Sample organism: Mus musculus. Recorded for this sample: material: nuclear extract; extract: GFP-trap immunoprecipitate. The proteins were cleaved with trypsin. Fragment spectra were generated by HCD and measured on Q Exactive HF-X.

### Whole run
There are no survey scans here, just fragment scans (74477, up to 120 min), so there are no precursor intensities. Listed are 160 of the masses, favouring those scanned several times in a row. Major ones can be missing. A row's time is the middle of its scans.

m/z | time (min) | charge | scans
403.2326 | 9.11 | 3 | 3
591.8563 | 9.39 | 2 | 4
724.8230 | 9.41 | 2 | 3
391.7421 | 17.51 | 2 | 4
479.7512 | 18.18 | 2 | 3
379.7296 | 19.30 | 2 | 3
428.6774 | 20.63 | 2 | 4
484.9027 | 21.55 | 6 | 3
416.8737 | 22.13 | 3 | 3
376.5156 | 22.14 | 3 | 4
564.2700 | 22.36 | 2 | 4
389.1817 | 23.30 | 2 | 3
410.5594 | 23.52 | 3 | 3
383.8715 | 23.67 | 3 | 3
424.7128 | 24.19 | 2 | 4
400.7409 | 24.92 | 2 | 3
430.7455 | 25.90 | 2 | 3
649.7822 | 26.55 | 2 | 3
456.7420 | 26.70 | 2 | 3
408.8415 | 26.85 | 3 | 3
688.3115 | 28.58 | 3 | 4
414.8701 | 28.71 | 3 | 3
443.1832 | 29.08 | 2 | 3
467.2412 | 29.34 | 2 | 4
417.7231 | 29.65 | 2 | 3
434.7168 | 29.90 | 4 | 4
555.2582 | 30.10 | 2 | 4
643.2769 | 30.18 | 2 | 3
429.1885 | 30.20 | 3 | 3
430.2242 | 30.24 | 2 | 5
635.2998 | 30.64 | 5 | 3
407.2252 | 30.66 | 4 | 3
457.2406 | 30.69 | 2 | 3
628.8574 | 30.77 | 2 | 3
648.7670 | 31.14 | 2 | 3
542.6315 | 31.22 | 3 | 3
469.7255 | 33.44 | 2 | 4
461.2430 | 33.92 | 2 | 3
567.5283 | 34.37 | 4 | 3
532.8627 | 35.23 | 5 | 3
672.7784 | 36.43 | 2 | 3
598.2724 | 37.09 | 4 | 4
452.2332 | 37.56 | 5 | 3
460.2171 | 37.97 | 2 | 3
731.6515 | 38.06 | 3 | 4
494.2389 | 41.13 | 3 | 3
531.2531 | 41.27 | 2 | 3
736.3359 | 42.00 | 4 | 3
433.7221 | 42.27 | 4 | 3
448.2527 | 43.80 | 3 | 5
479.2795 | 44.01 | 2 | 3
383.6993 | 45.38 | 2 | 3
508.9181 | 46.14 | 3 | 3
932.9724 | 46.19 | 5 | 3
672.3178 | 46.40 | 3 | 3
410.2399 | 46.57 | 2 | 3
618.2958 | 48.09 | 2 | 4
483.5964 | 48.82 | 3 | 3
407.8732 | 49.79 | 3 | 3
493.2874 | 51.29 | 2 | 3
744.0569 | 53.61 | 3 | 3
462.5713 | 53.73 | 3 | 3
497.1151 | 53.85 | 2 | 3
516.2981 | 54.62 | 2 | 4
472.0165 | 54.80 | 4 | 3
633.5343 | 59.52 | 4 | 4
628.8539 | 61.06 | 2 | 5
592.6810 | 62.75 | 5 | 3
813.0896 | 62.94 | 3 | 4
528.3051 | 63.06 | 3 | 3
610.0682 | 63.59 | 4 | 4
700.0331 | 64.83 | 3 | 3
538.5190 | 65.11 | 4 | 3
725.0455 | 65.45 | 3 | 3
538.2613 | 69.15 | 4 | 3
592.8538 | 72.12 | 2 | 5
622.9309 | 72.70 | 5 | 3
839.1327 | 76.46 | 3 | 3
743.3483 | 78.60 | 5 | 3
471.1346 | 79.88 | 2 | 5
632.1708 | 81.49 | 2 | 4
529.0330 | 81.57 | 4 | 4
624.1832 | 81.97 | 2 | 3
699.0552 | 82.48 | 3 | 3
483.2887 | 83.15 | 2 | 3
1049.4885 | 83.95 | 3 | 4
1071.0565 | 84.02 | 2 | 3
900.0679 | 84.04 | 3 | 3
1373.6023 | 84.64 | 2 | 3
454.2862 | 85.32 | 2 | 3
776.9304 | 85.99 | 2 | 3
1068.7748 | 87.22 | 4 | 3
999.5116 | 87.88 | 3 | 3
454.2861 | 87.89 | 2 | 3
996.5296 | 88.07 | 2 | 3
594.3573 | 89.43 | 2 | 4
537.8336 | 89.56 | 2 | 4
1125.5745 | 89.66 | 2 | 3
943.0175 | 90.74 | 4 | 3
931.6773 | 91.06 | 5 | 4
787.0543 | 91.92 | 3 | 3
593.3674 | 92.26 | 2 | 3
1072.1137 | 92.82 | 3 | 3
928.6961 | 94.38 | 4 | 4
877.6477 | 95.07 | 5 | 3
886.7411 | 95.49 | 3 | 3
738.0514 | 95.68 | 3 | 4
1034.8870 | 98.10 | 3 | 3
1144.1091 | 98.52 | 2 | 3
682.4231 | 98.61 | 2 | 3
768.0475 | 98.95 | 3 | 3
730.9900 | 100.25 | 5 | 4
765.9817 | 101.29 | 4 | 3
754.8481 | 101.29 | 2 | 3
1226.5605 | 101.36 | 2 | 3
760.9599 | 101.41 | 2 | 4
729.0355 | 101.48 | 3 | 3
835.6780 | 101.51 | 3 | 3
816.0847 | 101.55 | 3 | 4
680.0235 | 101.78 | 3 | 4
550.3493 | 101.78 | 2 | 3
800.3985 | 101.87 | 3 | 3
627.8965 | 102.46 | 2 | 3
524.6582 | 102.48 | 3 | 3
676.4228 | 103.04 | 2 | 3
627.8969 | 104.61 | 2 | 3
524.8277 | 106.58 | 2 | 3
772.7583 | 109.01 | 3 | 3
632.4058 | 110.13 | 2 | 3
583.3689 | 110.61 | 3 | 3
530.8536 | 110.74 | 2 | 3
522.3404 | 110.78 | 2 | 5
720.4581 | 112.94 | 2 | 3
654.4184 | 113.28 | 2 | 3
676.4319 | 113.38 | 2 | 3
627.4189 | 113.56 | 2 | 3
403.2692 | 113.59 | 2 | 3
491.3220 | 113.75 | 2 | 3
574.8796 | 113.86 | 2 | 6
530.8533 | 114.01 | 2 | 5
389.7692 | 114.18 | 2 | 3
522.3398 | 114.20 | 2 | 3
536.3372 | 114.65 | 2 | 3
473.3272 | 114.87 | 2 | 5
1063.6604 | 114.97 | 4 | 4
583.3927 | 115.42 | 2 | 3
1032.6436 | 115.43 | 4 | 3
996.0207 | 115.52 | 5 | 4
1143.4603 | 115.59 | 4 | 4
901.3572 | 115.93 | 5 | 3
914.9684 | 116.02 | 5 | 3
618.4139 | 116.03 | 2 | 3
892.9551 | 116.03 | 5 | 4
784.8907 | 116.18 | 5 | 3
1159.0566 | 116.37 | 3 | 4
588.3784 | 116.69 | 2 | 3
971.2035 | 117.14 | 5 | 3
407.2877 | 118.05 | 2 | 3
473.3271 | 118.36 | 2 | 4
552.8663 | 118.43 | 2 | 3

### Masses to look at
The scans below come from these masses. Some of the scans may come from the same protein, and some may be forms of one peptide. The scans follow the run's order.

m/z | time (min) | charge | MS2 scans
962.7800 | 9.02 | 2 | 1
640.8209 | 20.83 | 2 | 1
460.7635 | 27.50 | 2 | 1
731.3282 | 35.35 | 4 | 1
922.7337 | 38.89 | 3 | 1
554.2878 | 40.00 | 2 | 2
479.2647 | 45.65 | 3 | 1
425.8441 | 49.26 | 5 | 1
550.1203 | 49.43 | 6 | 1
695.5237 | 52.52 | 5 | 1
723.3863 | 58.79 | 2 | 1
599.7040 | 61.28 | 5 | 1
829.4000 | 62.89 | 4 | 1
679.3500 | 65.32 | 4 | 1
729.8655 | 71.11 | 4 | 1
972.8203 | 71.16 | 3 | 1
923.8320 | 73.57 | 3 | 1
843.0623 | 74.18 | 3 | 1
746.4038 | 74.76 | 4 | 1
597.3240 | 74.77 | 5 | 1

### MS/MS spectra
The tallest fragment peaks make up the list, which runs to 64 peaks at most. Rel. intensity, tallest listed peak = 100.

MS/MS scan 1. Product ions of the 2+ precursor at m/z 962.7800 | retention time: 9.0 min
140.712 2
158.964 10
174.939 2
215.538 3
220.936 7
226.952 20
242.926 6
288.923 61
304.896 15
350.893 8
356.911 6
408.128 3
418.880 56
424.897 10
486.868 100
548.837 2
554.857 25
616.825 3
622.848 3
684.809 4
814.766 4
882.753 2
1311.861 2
Ion assignments: no assignments
Candidate peptides: unidentified

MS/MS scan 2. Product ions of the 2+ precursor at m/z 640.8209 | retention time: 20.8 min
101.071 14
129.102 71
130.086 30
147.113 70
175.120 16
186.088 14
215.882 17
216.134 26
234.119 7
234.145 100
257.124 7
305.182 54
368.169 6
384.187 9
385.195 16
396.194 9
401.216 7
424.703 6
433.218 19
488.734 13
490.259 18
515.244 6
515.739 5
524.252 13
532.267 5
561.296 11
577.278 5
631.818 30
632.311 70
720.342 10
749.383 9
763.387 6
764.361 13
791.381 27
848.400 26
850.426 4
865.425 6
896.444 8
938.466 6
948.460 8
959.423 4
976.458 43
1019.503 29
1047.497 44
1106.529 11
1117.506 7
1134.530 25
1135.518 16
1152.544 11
Ion assignments:
m/z 234.145: y2+
m/z 129.102: y1-H2O+
m/z 147.113: y1+
m/z 632.311: prec-NH3++
m/z 305.182: y3+
m/z 1047.497: b10+
m/z 976.458: b9+
m/z 130.086: y1-NH3+
m/z 631.818: prec-H2O++
m/z 1019.503: a10+
m/z 791.381: b7+
m/z 848.400: b8+
m/z 216.134: y2-H2O+
m/z 1134.530: b11+
m/z 490.259: y5+
m/z 385.195: b3+
m/z 101.071: imm Q
m/z 186.088: int(GQ)
m/z 488.734: b9++
m/z 524.252: b10++
m/z 1106.529: a11+
m/z 561.296: y6+
m/z 720.342: b6+
m/z 749.383: y8+
m/z 396.194: b7++
m/z 948.460: a9+
m/z 896.444: y9+
m/z 257.124: int(AGQ)
m/z 1117.506: b11-NH3+
m/z 424.703: b8++
m/z 368.169: b3-NH3+
m/z 763.387: a7+
m/z 532.267: b4+
m/z 515.739: b10-NH3++
Candidate peptides: {"NNRFTSAGQASK": "confident, 99%"}

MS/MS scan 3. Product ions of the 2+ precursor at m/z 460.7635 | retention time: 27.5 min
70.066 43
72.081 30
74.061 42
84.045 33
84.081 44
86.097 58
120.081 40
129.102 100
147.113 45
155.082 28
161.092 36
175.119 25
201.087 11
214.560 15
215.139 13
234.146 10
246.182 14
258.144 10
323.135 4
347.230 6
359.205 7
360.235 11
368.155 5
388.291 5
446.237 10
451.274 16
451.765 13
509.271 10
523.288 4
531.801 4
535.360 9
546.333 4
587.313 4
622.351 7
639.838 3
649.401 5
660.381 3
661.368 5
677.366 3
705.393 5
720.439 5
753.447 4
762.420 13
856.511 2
Ion assignments:
m/z 129.102: y1-H2O+
m/z 86.097: imm L/I
m/z 147.113: y1+
m/z 84.081: imm K-NH3
m/z 120.081: imm F
m/z 84.045: imm E-H2O
m/z 201.087: b2+
m/z 535.360: y4+
m/z 720.439: y6+
m/z 388.291: y3+
m/z 649.401: y5+
m/z 368.155: b4-H2O+
Candidate peptides: {"EAANFKLK": "confident, 99%"}

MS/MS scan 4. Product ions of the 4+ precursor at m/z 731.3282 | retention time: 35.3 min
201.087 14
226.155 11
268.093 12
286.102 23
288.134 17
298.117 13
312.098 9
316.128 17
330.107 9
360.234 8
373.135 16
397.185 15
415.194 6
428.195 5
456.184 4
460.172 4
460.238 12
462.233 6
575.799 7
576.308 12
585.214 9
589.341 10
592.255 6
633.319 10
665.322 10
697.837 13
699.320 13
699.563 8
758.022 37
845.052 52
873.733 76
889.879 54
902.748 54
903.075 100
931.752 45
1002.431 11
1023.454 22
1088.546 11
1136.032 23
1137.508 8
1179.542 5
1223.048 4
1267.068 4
Ion assignments:
m/z 903.075: y23+++ M+1
m/z 873.733: y22+++
m/z 902.748: y23+++
m/z 931.752: y24+++
m/z 286.102: b3-H2O+
m/z 1136.032: y18++
m/z 1023.454: y16++
m/z 373.135: b4-H2O+
m/z 697.837: y11++
m/z 589.341: y5+
m/z 633.319: y10++
m/z 575.799: y9++
m/z 1179.542: y19++
m/z 460.172: b5-H2O+
m/z 1223.048: y20++
Candidate peptides: {"[Acetyl]-SSSSSSSPKEETYEEDREFESQAKR": "probable, 90%"}

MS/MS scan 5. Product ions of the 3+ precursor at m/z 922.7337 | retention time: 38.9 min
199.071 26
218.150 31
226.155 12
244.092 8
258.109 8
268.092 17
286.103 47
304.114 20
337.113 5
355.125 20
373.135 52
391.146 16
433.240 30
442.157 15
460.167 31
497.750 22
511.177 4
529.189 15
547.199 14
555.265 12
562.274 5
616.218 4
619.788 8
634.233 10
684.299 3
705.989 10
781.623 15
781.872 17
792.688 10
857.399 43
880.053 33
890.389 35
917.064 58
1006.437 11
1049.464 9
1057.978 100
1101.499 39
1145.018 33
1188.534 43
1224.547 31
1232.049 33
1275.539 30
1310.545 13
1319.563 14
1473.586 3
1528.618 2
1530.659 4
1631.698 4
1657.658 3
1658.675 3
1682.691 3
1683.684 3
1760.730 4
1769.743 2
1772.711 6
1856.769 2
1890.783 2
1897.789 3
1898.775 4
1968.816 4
Compared with scan 4, this peptide measures about 156.10 Da lighter. Shifted by that mass, divided by the ion's charge: scan 4's y5+ to 433.240 (y4+ here), y9++ to 497.750 (y8++ here), y10++ to 555.265 (y9++ here), y11++ to 619.788 (y10++ here), y18++ to 1057.978 (y17++ here).
Ion assignments:
m/z 1057.978: y17++
m/z 917.064: prec-NH3+++
m/z 373.135: b4-H2O+
m/z 286.103: b3-H2O+
m/z 1188.534: y20++
m/z 1101.499: y18++
m/z 1145.018: y19++
m/z 1232.049: y21++
m/z 218.150: y2+
m/z 460.167: b5-H2O+
m/z 1275.539: y22++
m/z 433.240: y4+
m/z 199.071: b2-H2O+
m/z 497.750: y8++
m/z 304.114: b3+
m/z 391.146: b4+
m/z 547.199: b6-H2O+
m/z 1310.545: b23++
m/z 226.155: int(PK)
m/z 555.265: y9++
m/z 1006.437: b10+
m/z 634.233: b7-H2O+
m/z 1049.464: y17-NH3++
m/z 619.788: y10++
m/z 1772.711: b16+
m/z 562.274: y5+
m/z 1631.698: y13+
m/z 1760.730: y14+
m/z 1530.659: y12+
m/z 1658.675: b15+ M+1
m/z 684.299: y11++
m/z 1657.658: b15+
m/z 1528.618: b14+
Candidate peptides: {"[Acetyl]-SSSSSSSPKEETYEEDREFESQAK": "confident, 99%"}

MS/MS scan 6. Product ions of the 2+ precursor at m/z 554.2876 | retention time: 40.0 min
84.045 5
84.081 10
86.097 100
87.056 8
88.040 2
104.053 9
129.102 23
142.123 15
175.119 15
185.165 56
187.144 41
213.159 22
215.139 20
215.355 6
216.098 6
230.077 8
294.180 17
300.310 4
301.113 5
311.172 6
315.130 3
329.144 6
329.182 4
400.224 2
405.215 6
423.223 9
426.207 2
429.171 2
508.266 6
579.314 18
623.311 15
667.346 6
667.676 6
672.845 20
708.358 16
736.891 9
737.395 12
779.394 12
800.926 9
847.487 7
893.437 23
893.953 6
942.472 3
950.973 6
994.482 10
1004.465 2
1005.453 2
Ion assignments:
m/z 86.097: imm L/I
m/z 187.144: a2+
m/z 129.102: y1-H2O+
m/z 893.437: y8+
m/z 215.139: b2+
m/z 579.314: y5+
m/z 294.180: y2+
m/z 708.358: y6+
m/z 779.394: y7+
m/z 994.482: y9+
m/z 84.081: imm K-NH3
m/z 423.223: y3+
m/z 87.056: imm N
m/z 216.098: int(TN)
m/z 311.172: b3-H2O+
m/z 405.215: y3-H2O+
m/z 667.346: b7-H2O+
m/z 84.045: imm E-H2O
m/z 329.182: b3+
m/z 315.130: int(NAE)
m/z 400.224: b4+
Candidate peptides: {"LTNAEGVEFK": "confident, 99%"}

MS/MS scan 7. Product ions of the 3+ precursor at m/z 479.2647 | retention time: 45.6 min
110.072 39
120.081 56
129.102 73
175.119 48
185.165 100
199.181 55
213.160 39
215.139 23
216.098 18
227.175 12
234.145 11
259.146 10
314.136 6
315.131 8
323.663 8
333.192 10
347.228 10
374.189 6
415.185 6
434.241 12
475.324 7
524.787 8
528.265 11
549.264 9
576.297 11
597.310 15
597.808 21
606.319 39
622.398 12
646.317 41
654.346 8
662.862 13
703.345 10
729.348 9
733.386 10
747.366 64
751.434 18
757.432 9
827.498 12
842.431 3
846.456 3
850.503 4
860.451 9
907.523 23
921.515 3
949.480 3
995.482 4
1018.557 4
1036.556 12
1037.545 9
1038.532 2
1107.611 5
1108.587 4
Against scan 6, the neutral mass is about 328.21 Da heavier. Shared peaks include scan 6's b2+. Moved by the same mass: that scan's y2+ to 622.398 (y5+ here), y3+ to 751.434 (y6+ here), y5+ to 907.523 (y8+ here), y7+ to 1107.611 (y10+ here).
Ion assignments:
m/z 129.102: y1-H2O+
m/z 120.081: imm F
m/z 215.139: b2+
m/z 907.523: y8+
m/z 751.434: y6+
m/z 622.398: y5+
m/z 234.145: y2+
m/z 347.228: y3+
m/z 475.324: y4+
m/z 1107.611: y10+
m/z 850.503: y7+
m/z 1018.557: y9-H2O+
Candidate peptides: {"LTNAEGVEFKLSK": "confident, 99%"}
Probable second peptide in the scan: VITPDTWK [z=2] - b2+ 213.160, y2+ 333.192, y3+ 434.241, y4+ 549.264, y5+ 646.317, y6+ 747.366, y7+ 860.451

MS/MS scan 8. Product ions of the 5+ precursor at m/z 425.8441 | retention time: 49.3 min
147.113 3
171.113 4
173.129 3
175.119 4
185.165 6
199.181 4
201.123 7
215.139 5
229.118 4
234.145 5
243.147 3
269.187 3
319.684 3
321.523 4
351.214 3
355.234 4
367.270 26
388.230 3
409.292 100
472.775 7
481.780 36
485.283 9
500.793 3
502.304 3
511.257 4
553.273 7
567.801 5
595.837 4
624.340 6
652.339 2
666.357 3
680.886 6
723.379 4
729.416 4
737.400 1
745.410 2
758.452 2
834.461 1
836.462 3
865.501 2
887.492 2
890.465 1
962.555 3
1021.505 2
Ion assignments:
m/z 481.780: y9++
m/z 553.273: b5+
m/z 472.775: y9-H2O++
m/z 201.123: b2+
m/z 680.886: y13++
m/z 234.145: y2+
m/z 321.523: y9+++
m/z 595.837: y11++
m/z 962.555: y9+
m/z 666.357: b6+
m/z 147.113: y1+
m/z 351.214: int(PPR)
m/z 173.129: a2+
m/z 836.462: b8+
m/z 865.501: y8+
Candidate peptides: {"LSSHQLVAVLDPPRAGLHSK": "confident, 99%"}

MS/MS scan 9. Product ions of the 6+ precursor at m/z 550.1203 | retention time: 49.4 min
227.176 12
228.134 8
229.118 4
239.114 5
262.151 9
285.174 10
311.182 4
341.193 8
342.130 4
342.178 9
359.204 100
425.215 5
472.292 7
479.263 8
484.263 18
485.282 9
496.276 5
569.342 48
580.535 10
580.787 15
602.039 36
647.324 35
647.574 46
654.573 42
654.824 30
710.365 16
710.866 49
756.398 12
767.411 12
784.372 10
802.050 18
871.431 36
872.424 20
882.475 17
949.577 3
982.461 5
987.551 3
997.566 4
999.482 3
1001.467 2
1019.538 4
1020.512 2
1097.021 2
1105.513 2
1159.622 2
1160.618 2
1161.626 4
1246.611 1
Ion assignments:
m/z 359.204: y3+
m/z 569.342: y5+
m/z 484.263: b4+
m/z 802.050: b22+++
m/z 882.475: b8+
m/z 710.365: b13-H2O++
m/z 285.174: y5++
m/z 262.151: y2+
m/z 342.178: y3-NH3+
m/z 228.134: y4-NH3++
m/z 341.193: y3-H2O+
m/z 472.292: y4+
m/z 1019.538: b9+
m/z 949.577: y9+
m/z 1097.021: b20-NH3++
Candidate peptides: {"QRQAILGDHPSSFRHDGYGSHGPLLPLPSR": "probable, 90%"}

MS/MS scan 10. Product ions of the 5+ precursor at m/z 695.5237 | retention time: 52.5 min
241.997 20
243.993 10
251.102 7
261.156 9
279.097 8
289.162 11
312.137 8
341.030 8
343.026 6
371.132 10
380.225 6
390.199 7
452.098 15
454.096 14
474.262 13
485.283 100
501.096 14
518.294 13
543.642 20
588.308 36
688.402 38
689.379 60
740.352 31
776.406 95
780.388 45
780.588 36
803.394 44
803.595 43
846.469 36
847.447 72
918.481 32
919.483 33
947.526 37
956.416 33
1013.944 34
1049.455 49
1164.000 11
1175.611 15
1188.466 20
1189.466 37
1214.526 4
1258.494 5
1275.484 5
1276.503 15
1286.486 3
Ion assignments:
m/z 688.402: y7+
m/z 947.526: y10+
m/z 588.308: y12++
m/z 846.469: y9+
m/z 1175.611: y12+
m/z 474.262: y10++
m/z 518.294: y5+
m/z 371.132: b3-NH3+
m/z 261.156: y3+
m/z 390.199: y4+
m/z 380.225: y8++
m/z 1275.484: b10+
Candidate peptides: {"SNWEDDEQDRQRVPGNWDAPMTSAGLKEGGK": "probable, 90%"}

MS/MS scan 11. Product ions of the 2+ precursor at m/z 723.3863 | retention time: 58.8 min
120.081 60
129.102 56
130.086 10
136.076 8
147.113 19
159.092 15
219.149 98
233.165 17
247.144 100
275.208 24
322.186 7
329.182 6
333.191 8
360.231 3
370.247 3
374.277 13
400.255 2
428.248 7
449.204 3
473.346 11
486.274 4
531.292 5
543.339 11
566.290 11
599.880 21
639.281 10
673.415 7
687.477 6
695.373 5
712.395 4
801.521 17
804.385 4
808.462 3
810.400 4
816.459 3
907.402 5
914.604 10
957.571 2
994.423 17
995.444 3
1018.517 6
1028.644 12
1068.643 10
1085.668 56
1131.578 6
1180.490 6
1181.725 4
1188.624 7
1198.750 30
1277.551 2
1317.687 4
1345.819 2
Ion assignments:
m/z 129.102: y1-H2O+
m/z 147.113: y1+
m/z 159.092: imm W
m/z 130.086: y1-NH3+
m/z 333.191: y2+
m/z 1188.624: y10+
m/z 428.248: b4+
m/z 1018.517: y8+
m/z 329.182: b3+
m/z 816.459: y6+
m/z 400.255: a4+
Candidate peptides: {"KEAVSDLEQLWK": "probable, 90%"}
Probable second peptide in the scan: VFIGNLNTLVVKK [z=2] - b2+ 247.144, y2+ 275.208, y3+ 374.277, y4+ 473.346, b5+ 531.292, y6+ 687.477, y7+ 801.521, y8+ 914.604, y9+ 1028.644, y10+ 1085.668, y11+ 1198.750, y12+ 1345.819

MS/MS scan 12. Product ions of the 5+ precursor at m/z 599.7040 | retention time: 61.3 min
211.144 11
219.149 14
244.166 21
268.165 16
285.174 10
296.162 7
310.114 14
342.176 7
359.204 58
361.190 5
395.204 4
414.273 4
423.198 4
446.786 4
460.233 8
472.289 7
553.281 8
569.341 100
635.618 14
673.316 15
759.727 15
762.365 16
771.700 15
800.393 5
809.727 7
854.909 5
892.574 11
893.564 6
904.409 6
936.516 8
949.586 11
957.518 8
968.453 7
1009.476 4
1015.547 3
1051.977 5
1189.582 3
Compared with scan 9, this peptide measures about 301.19 Da lighter. The peaks in common include scan 9's y3+, y4+, y5+, y5++ and y9+.
Ion assignments:
m/z 569.341: y5+
m/z 359.204: y3+
m/z 268.165: a3+
m/z 771.700: b22+++
m/z 759.727: y21+++
m/z 310.114: int(GDH)
m/z 949.586: y9+
m/z 211.144: int(PL)
m/z 285.174: y5++
m/z 296.162: b3+
m/z 342.176: y3-NH3+
m/z 472.289: y4+
m/z 1051.977: b20++
m/z 423.198: int(LGDH)
m/z 446.786: y8++
Candidate peptides: {"[Gln->pyro-Glu]-QAILGDHPSSFRHDGYGSHGPLLPLPSR": "probable, 90%"}

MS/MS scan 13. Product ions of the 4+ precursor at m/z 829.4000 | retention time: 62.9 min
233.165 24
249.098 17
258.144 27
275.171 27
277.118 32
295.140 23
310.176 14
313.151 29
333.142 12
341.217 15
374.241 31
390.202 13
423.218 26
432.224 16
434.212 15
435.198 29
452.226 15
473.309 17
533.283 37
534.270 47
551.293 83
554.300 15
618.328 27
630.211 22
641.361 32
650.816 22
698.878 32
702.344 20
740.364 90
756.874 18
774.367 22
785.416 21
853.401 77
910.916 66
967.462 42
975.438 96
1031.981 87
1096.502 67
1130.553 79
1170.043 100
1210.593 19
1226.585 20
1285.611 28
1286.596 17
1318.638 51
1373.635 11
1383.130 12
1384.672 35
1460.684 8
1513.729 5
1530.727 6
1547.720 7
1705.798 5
Ion assignments:
m/z 1170.043: y20++
m/z 975.438: y17++
m/z 1031.981: y18++
m/z 551.293: b5+
m/z 853.401: y15++
m/z 1096.502: y19++
m/z 910.916: y16++
m/z 534.270: b5-NH3+
m/z 967.462: y8+
m/z 533.283: b5-H2O+
m/z 277.118: int(FE)
m/z 435.198: b4-NH3+
m/z 313.151: int(PSQ)
m/z 618.328: y5+
m/z 423.218: b8-H2O++
m/z 295.140: int(PSQ-H2O)
m/z 774.367: y13++
m/z 1226.585: y21++
m/z 702.344: int(PSQIFE)
m/z 1210.593: y10+
m/z 249.098: b2-NH3+
m/z 432.224: b8++
m/z 452.226: b4+
m/z 434.212: b4-H2O+
m/z 390.202: int(IFE)
m/z 333.142: int(GTSS)
m/z 1373.635: y24-H2O++
m/z 1460.684: y12+
m/z 1547.720: y13+
m/z 1530.727: y13-NH3+
m/z 1513.729: b27++
m/z 1705.798: y15+
Candidate peptides: {"QHSVVPSQIFELEDGTSSYKDFAMSKNNR": "confident, 99%"}

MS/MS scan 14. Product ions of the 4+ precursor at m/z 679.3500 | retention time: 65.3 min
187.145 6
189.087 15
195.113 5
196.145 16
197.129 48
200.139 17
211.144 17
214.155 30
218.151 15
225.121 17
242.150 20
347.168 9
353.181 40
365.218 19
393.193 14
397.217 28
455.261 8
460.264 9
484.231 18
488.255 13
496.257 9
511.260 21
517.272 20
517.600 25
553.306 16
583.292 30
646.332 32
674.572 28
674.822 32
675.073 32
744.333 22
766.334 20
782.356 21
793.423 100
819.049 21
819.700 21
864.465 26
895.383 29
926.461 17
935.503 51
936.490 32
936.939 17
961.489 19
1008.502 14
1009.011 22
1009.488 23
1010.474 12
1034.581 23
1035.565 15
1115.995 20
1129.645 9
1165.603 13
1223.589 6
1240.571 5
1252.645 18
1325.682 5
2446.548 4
Ion assignments:
m/z 793.423: y7+
m/z 935.503: y9+
m/z 583.292: y5+
m/z 397.217: y7++
m/z 864.465: y8+
m/z 1034.581: y10+
m/z 1009.011: y19++ M+1
m/z 511.260: b10-NH3++
m/z 242.150: int(VAA)
m/z 517.272: b15+++
m/z 961.489: b19++
m/z 365.218: y3+
m/z 1252.645: y12+
m/z 200.139: y2-H2O+
m/z 553.306: b6-H2O+
m/z 218.151: y2+
m/z 1008.502: y19++
m/z 1165.603: y11+
m/z 488.255: b14+++
m/z 496.257: y4+
m/z 455.261: b9++
m/z 1325.682: b13+
Candidate peptides: {"KGAGKEQPLEMGVHSMVAAPLSMFAK": "confident, 99%"}

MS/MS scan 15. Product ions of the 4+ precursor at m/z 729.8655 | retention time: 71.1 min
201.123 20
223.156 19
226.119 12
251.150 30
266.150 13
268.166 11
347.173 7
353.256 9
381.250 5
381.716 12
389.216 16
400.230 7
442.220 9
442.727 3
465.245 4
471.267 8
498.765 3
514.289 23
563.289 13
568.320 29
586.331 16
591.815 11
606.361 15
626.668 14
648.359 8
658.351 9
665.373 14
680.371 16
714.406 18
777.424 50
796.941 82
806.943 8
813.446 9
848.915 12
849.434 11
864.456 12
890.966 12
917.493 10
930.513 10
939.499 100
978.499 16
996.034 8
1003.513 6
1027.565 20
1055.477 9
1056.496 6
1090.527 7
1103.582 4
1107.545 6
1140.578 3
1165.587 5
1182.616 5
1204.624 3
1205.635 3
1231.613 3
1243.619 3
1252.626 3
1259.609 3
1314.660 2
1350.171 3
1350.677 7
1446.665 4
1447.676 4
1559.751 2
Ion assignments:
m/z 777.424: y7+
m/z 251.150: b2+
m/z 223.156: a2+
m/z 978.499: y9+
m/z 389.216: y7++
m/z 680.371: y6+
m/z 864.456: y8+
m/z 226.119: int(PGA)
m/z 848.915: b16++
m/z 1055.477: b10+
m/z 1107.545: y10+
m/z 1140.578: y21++
Candidate peptides: {"HLPSSDSMSLKVDVEALENSPGATYIR": "probable, 90%"}

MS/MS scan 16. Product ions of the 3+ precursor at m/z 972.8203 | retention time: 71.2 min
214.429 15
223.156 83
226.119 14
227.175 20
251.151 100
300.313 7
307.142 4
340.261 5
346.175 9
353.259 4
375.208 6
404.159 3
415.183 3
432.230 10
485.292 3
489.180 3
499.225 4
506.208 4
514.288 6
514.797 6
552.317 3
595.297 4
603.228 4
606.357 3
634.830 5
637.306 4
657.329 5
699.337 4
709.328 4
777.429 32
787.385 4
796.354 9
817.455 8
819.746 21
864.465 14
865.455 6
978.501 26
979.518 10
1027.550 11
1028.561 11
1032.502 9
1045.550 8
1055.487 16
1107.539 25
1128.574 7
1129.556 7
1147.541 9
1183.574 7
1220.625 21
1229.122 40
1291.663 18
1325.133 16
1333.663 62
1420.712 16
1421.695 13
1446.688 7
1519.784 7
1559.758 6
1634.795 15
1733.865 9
Same neutral mass as scan 15, at another charge and at about the same time. Recurring here: scan 15's b2+, b10+, y7+, y8+, y9+ and y10+.
Ion assignments:
m/z 251.151: b2+
m/z 223.156: a2+
m/z 1333.663: y25++
m/z 777.429: y7+
m/z 978.501: y9+
m/z 1107.539: y10+
m/z 1220.625: y11+
m/z 1291.663: y12+
m/z 1055.487: b10+
m/z 1325.133: y25-NH3++
m/z 1420.712: y13+
m/z 1634.795: y15+
m/z 226.119: int(PGA)
m/z 864.465: y8+
m/z 979.518: y18-NH3++
m/z 1147.541: b22++
m/z 1733.865: y16+
m/z 1519.784: y14+
m/z 1183.574: b11+
m/z 637.306: b6+
m/z 699.337: b13++
m/z 415.183: int(DVEA)
m/z 552.317: y4+
Candidate peptides: {"HLPSSDSMSLKVDVEALENSPGATYIR": "confident, 99%"}

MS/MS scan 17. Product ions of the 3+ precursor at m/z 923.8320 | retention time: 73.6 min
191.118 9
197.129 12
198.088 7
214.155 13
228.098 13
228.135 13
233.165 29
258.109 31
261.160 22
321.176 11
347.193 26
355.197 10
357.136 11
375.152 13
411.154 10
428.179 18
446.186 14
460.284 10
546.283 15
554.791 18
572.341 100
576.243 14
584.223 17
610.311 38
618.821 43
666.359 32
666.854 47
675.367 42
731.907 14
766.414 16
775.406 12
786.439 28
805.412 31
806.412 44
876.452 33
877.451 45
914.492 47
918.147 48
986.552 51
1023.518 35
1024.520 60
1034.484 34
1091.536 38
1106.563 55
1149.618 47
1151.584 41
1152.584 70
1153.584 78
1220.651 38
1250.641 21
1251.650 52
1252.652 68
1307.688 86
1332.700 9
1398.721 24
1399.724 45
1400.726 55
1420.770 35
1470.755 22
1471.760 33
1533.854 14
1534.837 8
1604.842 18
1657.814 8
Ion assignments:
m/z 572.341: y5+
m/z 1307.688: y12+
m/z 986.552: y9+
m/z 1149.618: y10+
m/z 666.854: b12-NH3++
m/z 618.821: b11++
m/z 675.367: b12++
m/z 610.311: b11-NH3++
m/z 1220.651: y11+
m/z 1420.770: y13+
m/z 666.359: b12-H2O++
m/z 786.439: y7+
m/z 554.791: b10++
m/z 766.414: b14-H2O++
m/z 546.283: b10-NH3++
m/z 731.907: b13++
m/z 1533.854: y14+
m/z 355.197: int(PEK)
m/z 1332.700: b12-NH3+
Candidate peptides: {"QNSKDIHTLAQLISAYSLVDPEKAK": "probable, 90%"}

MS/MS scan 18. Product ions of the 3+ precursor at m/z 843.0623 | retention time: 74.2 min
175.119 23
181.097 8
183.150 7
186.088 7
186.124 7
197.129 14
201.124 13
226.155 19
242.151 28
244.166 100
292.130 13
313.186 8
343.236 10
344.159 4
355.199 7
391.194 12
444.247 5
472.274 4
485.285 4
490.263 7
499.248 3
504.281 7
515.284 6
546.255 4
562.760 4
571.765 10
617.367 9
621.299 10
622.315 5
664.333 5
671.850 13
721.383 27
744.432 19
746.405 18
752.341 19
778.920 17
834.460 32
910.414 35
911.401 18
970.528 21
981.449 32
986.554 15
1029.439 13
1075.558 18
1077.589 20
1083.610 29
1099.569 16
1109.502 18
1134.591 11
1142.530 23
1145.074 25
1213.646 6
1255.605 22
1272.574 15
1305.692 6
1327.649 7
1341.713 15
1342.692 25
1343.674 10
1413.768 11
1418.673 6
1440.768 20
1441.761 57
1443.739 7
Ion assignments:
m/z 910.414: y8+
m/z 981.449: y9+
m/z 1142.530: b10+
m/z 175.119: y1+
m/z 1255.605: b11+
m/z 752.341: y6+
m/z 1109.502: y10+
m/z 1272.574: y11+
m/z 1029.439: b9+
m/z 391.194: y3+
m/z 621.299: y5+
m/z 571.765: b10++
m/z 490.263: y4+
m/z 1418.673: b12+
m/z 562.760: b10-H2O++
m/z 546.255: y10-H2O++
Candidate peptides: {"GFNTDHQTQLLYQASAMMVESR": "confident, 99%"}

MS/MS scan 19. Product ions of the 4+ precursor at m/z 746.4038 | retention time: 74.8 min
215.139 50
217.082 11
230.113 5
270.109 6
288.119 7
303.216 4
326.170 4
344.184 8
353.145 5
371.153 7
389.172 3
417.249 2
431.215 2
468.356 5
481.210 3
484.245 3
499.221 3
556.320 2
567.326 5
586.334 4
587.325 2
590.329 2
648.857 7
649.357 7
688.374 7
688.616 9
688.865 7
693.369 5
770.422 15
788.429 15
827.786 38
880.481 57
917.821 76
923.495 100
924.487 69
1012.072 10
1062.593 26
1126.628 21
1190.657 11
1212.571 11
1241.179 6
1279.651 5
Ion assignments:
m/z 923.495: y23+++
m/z 880.481: y22+++
m/z 215.139: b2+
m/z 827.786: y20+++
m/z 1062.593: y17++
m/z 1126.628: y18++
m/z 1190.657: y19++
m/z 217.082: int(ES)
m/z 1012.072: y16++
m/z 344.184: b3+
m/z 649.357: y10++ M+1
m/z 288.119: int(ESA)
m/z 648.857: y10++
m/z 270.109: int(ESA-H2O)
m/z 1241.179: y20++
m/z 230.113: int(TQ)
m/z 567.326: y9++
m/z 326.170: b3-H2O+
m/z 484.245: b5-H2O+
m/z 431.215: b4+
m/z 417.249: y3+
m/z 556.320: y13+++
Candidate peptides: {"TIESATQQTDKLKELYGQVLYRLER": "confident, 99%"}

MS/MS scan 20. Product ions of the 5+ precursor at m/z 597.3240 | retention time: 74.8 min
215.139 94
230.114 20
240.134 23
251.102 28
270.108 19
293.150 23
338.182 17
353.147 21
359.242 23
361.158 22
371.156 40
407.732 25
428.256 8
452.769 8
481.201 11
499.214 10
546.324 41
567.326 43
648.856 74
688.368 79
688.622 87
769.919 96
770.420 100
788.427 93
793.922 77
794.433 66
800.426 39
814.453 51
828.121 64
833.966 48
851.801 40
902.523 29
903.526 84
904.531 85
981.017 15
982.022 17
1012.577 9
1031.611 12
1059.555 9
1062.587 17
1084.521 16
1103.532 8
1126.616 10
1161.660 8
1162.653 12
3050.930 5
Same neutral mass as scan 19, at another charge and at about the same time. Shared peaks include scan 19's b2+, y9++, y10++, y17++ and y18++.
Ion assignments:
m/z 770.420: y12++ M+1
m/z 769.919: y12++
m/z 215.139: b2+
m/z 648.856: y10++
m/z 833.966: y13++
m/z 567.326: y9++
m/z 1062.587: y17++
m/z 1126.616: y18++
Candidate peptides: {"TIESATQQTDKLKELYGQVLYRLER": "probable, 90%"}

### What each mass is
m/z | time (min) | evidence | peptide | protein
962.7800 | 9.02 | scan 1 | no label | -
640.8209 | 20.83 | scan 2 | NNRFTSAGQASK | Hnrnpll
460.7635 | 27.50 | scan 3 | EAANFKLK | Srp72
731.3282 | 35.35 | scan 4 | [Acetyl]-SSSSSSSPKEETYEEDREFESQAKR | Hnrnpll
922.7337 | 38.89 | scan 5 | [Acetyl]-SSSSSSSPKEETYEEDREFESQAK | Hnrnpll
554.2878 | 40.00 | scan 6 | LTNAEGVEFK | Srp72
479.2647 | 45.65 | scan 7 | LTNAEGVEFKLSK | Srp72
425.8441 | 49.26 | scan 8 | LSSHQLVAVLDPPRAGLHSK | Trmt2a
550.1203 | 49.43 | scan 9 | QRQAILGDHPSSFRHDGYGSHGPLLPLPSR | Hnrnpll
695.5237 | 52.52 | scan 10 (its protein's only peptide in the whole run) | SNWEDDEQDRQRVPGNWDAPMTSAGLKEGGK | Dnajb6 (rests on one peptide)
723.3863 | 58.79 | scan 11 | KEAVSDLEQLWK | Srp72
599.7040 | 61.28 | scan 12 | [Gln->pyro-Glu]-QAILGDHPSSFRHDGYGSHGPLLPLPSR | Hnrnpll
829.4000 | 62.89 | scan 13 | QHSVVPSQIFELEDGTSSYKDFAMSKNNR | Hnrnpll
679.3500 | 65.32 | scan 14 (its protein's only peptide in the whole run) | KGAGKEQPLEMGVHSMVAAPLSMFAK | Taf2 (rests on one peptide)
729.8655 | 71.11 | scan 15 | HLPSSDSMSLKVDVEALENSPGATYIR | Srp72
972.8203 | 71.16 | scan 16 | HLPSSDSMSLKVDVEALENSPGATYIR | Srp72
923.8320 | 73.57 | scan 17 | QNSKDIHTLAQLISAYSLVDPEKAK | Srp72
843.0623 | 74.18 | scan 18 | GFNTDHQTQLLYQASAMMVESR | Rad51
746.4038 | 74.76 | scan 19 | TIESATQQTDKLKELYGQVLYRLER | Srp72
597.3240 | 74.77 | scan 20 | TIESATQQTDKLKELYGQVLYRLER | Srp72

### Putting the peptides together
- Scans 2, 4, 5, 9, 12 and 13: 6 peptides of Heterogeneous nuclear ribonucleoprotein L-like (Hnrnpll, Q921F4). These scans cover residues 2-26, 323-352 and 458-495 of its 591 residues.
- Scans 3, 6, 7, 11, 15, 16, 17, 19 and 20: 7 peptides of Signal recognition particle subunit SRP72 (Srp72, F8VQC1). These scans cover residues 100-124, 288-300, 452-459, 464-500 and 505-531 of its 671 residues.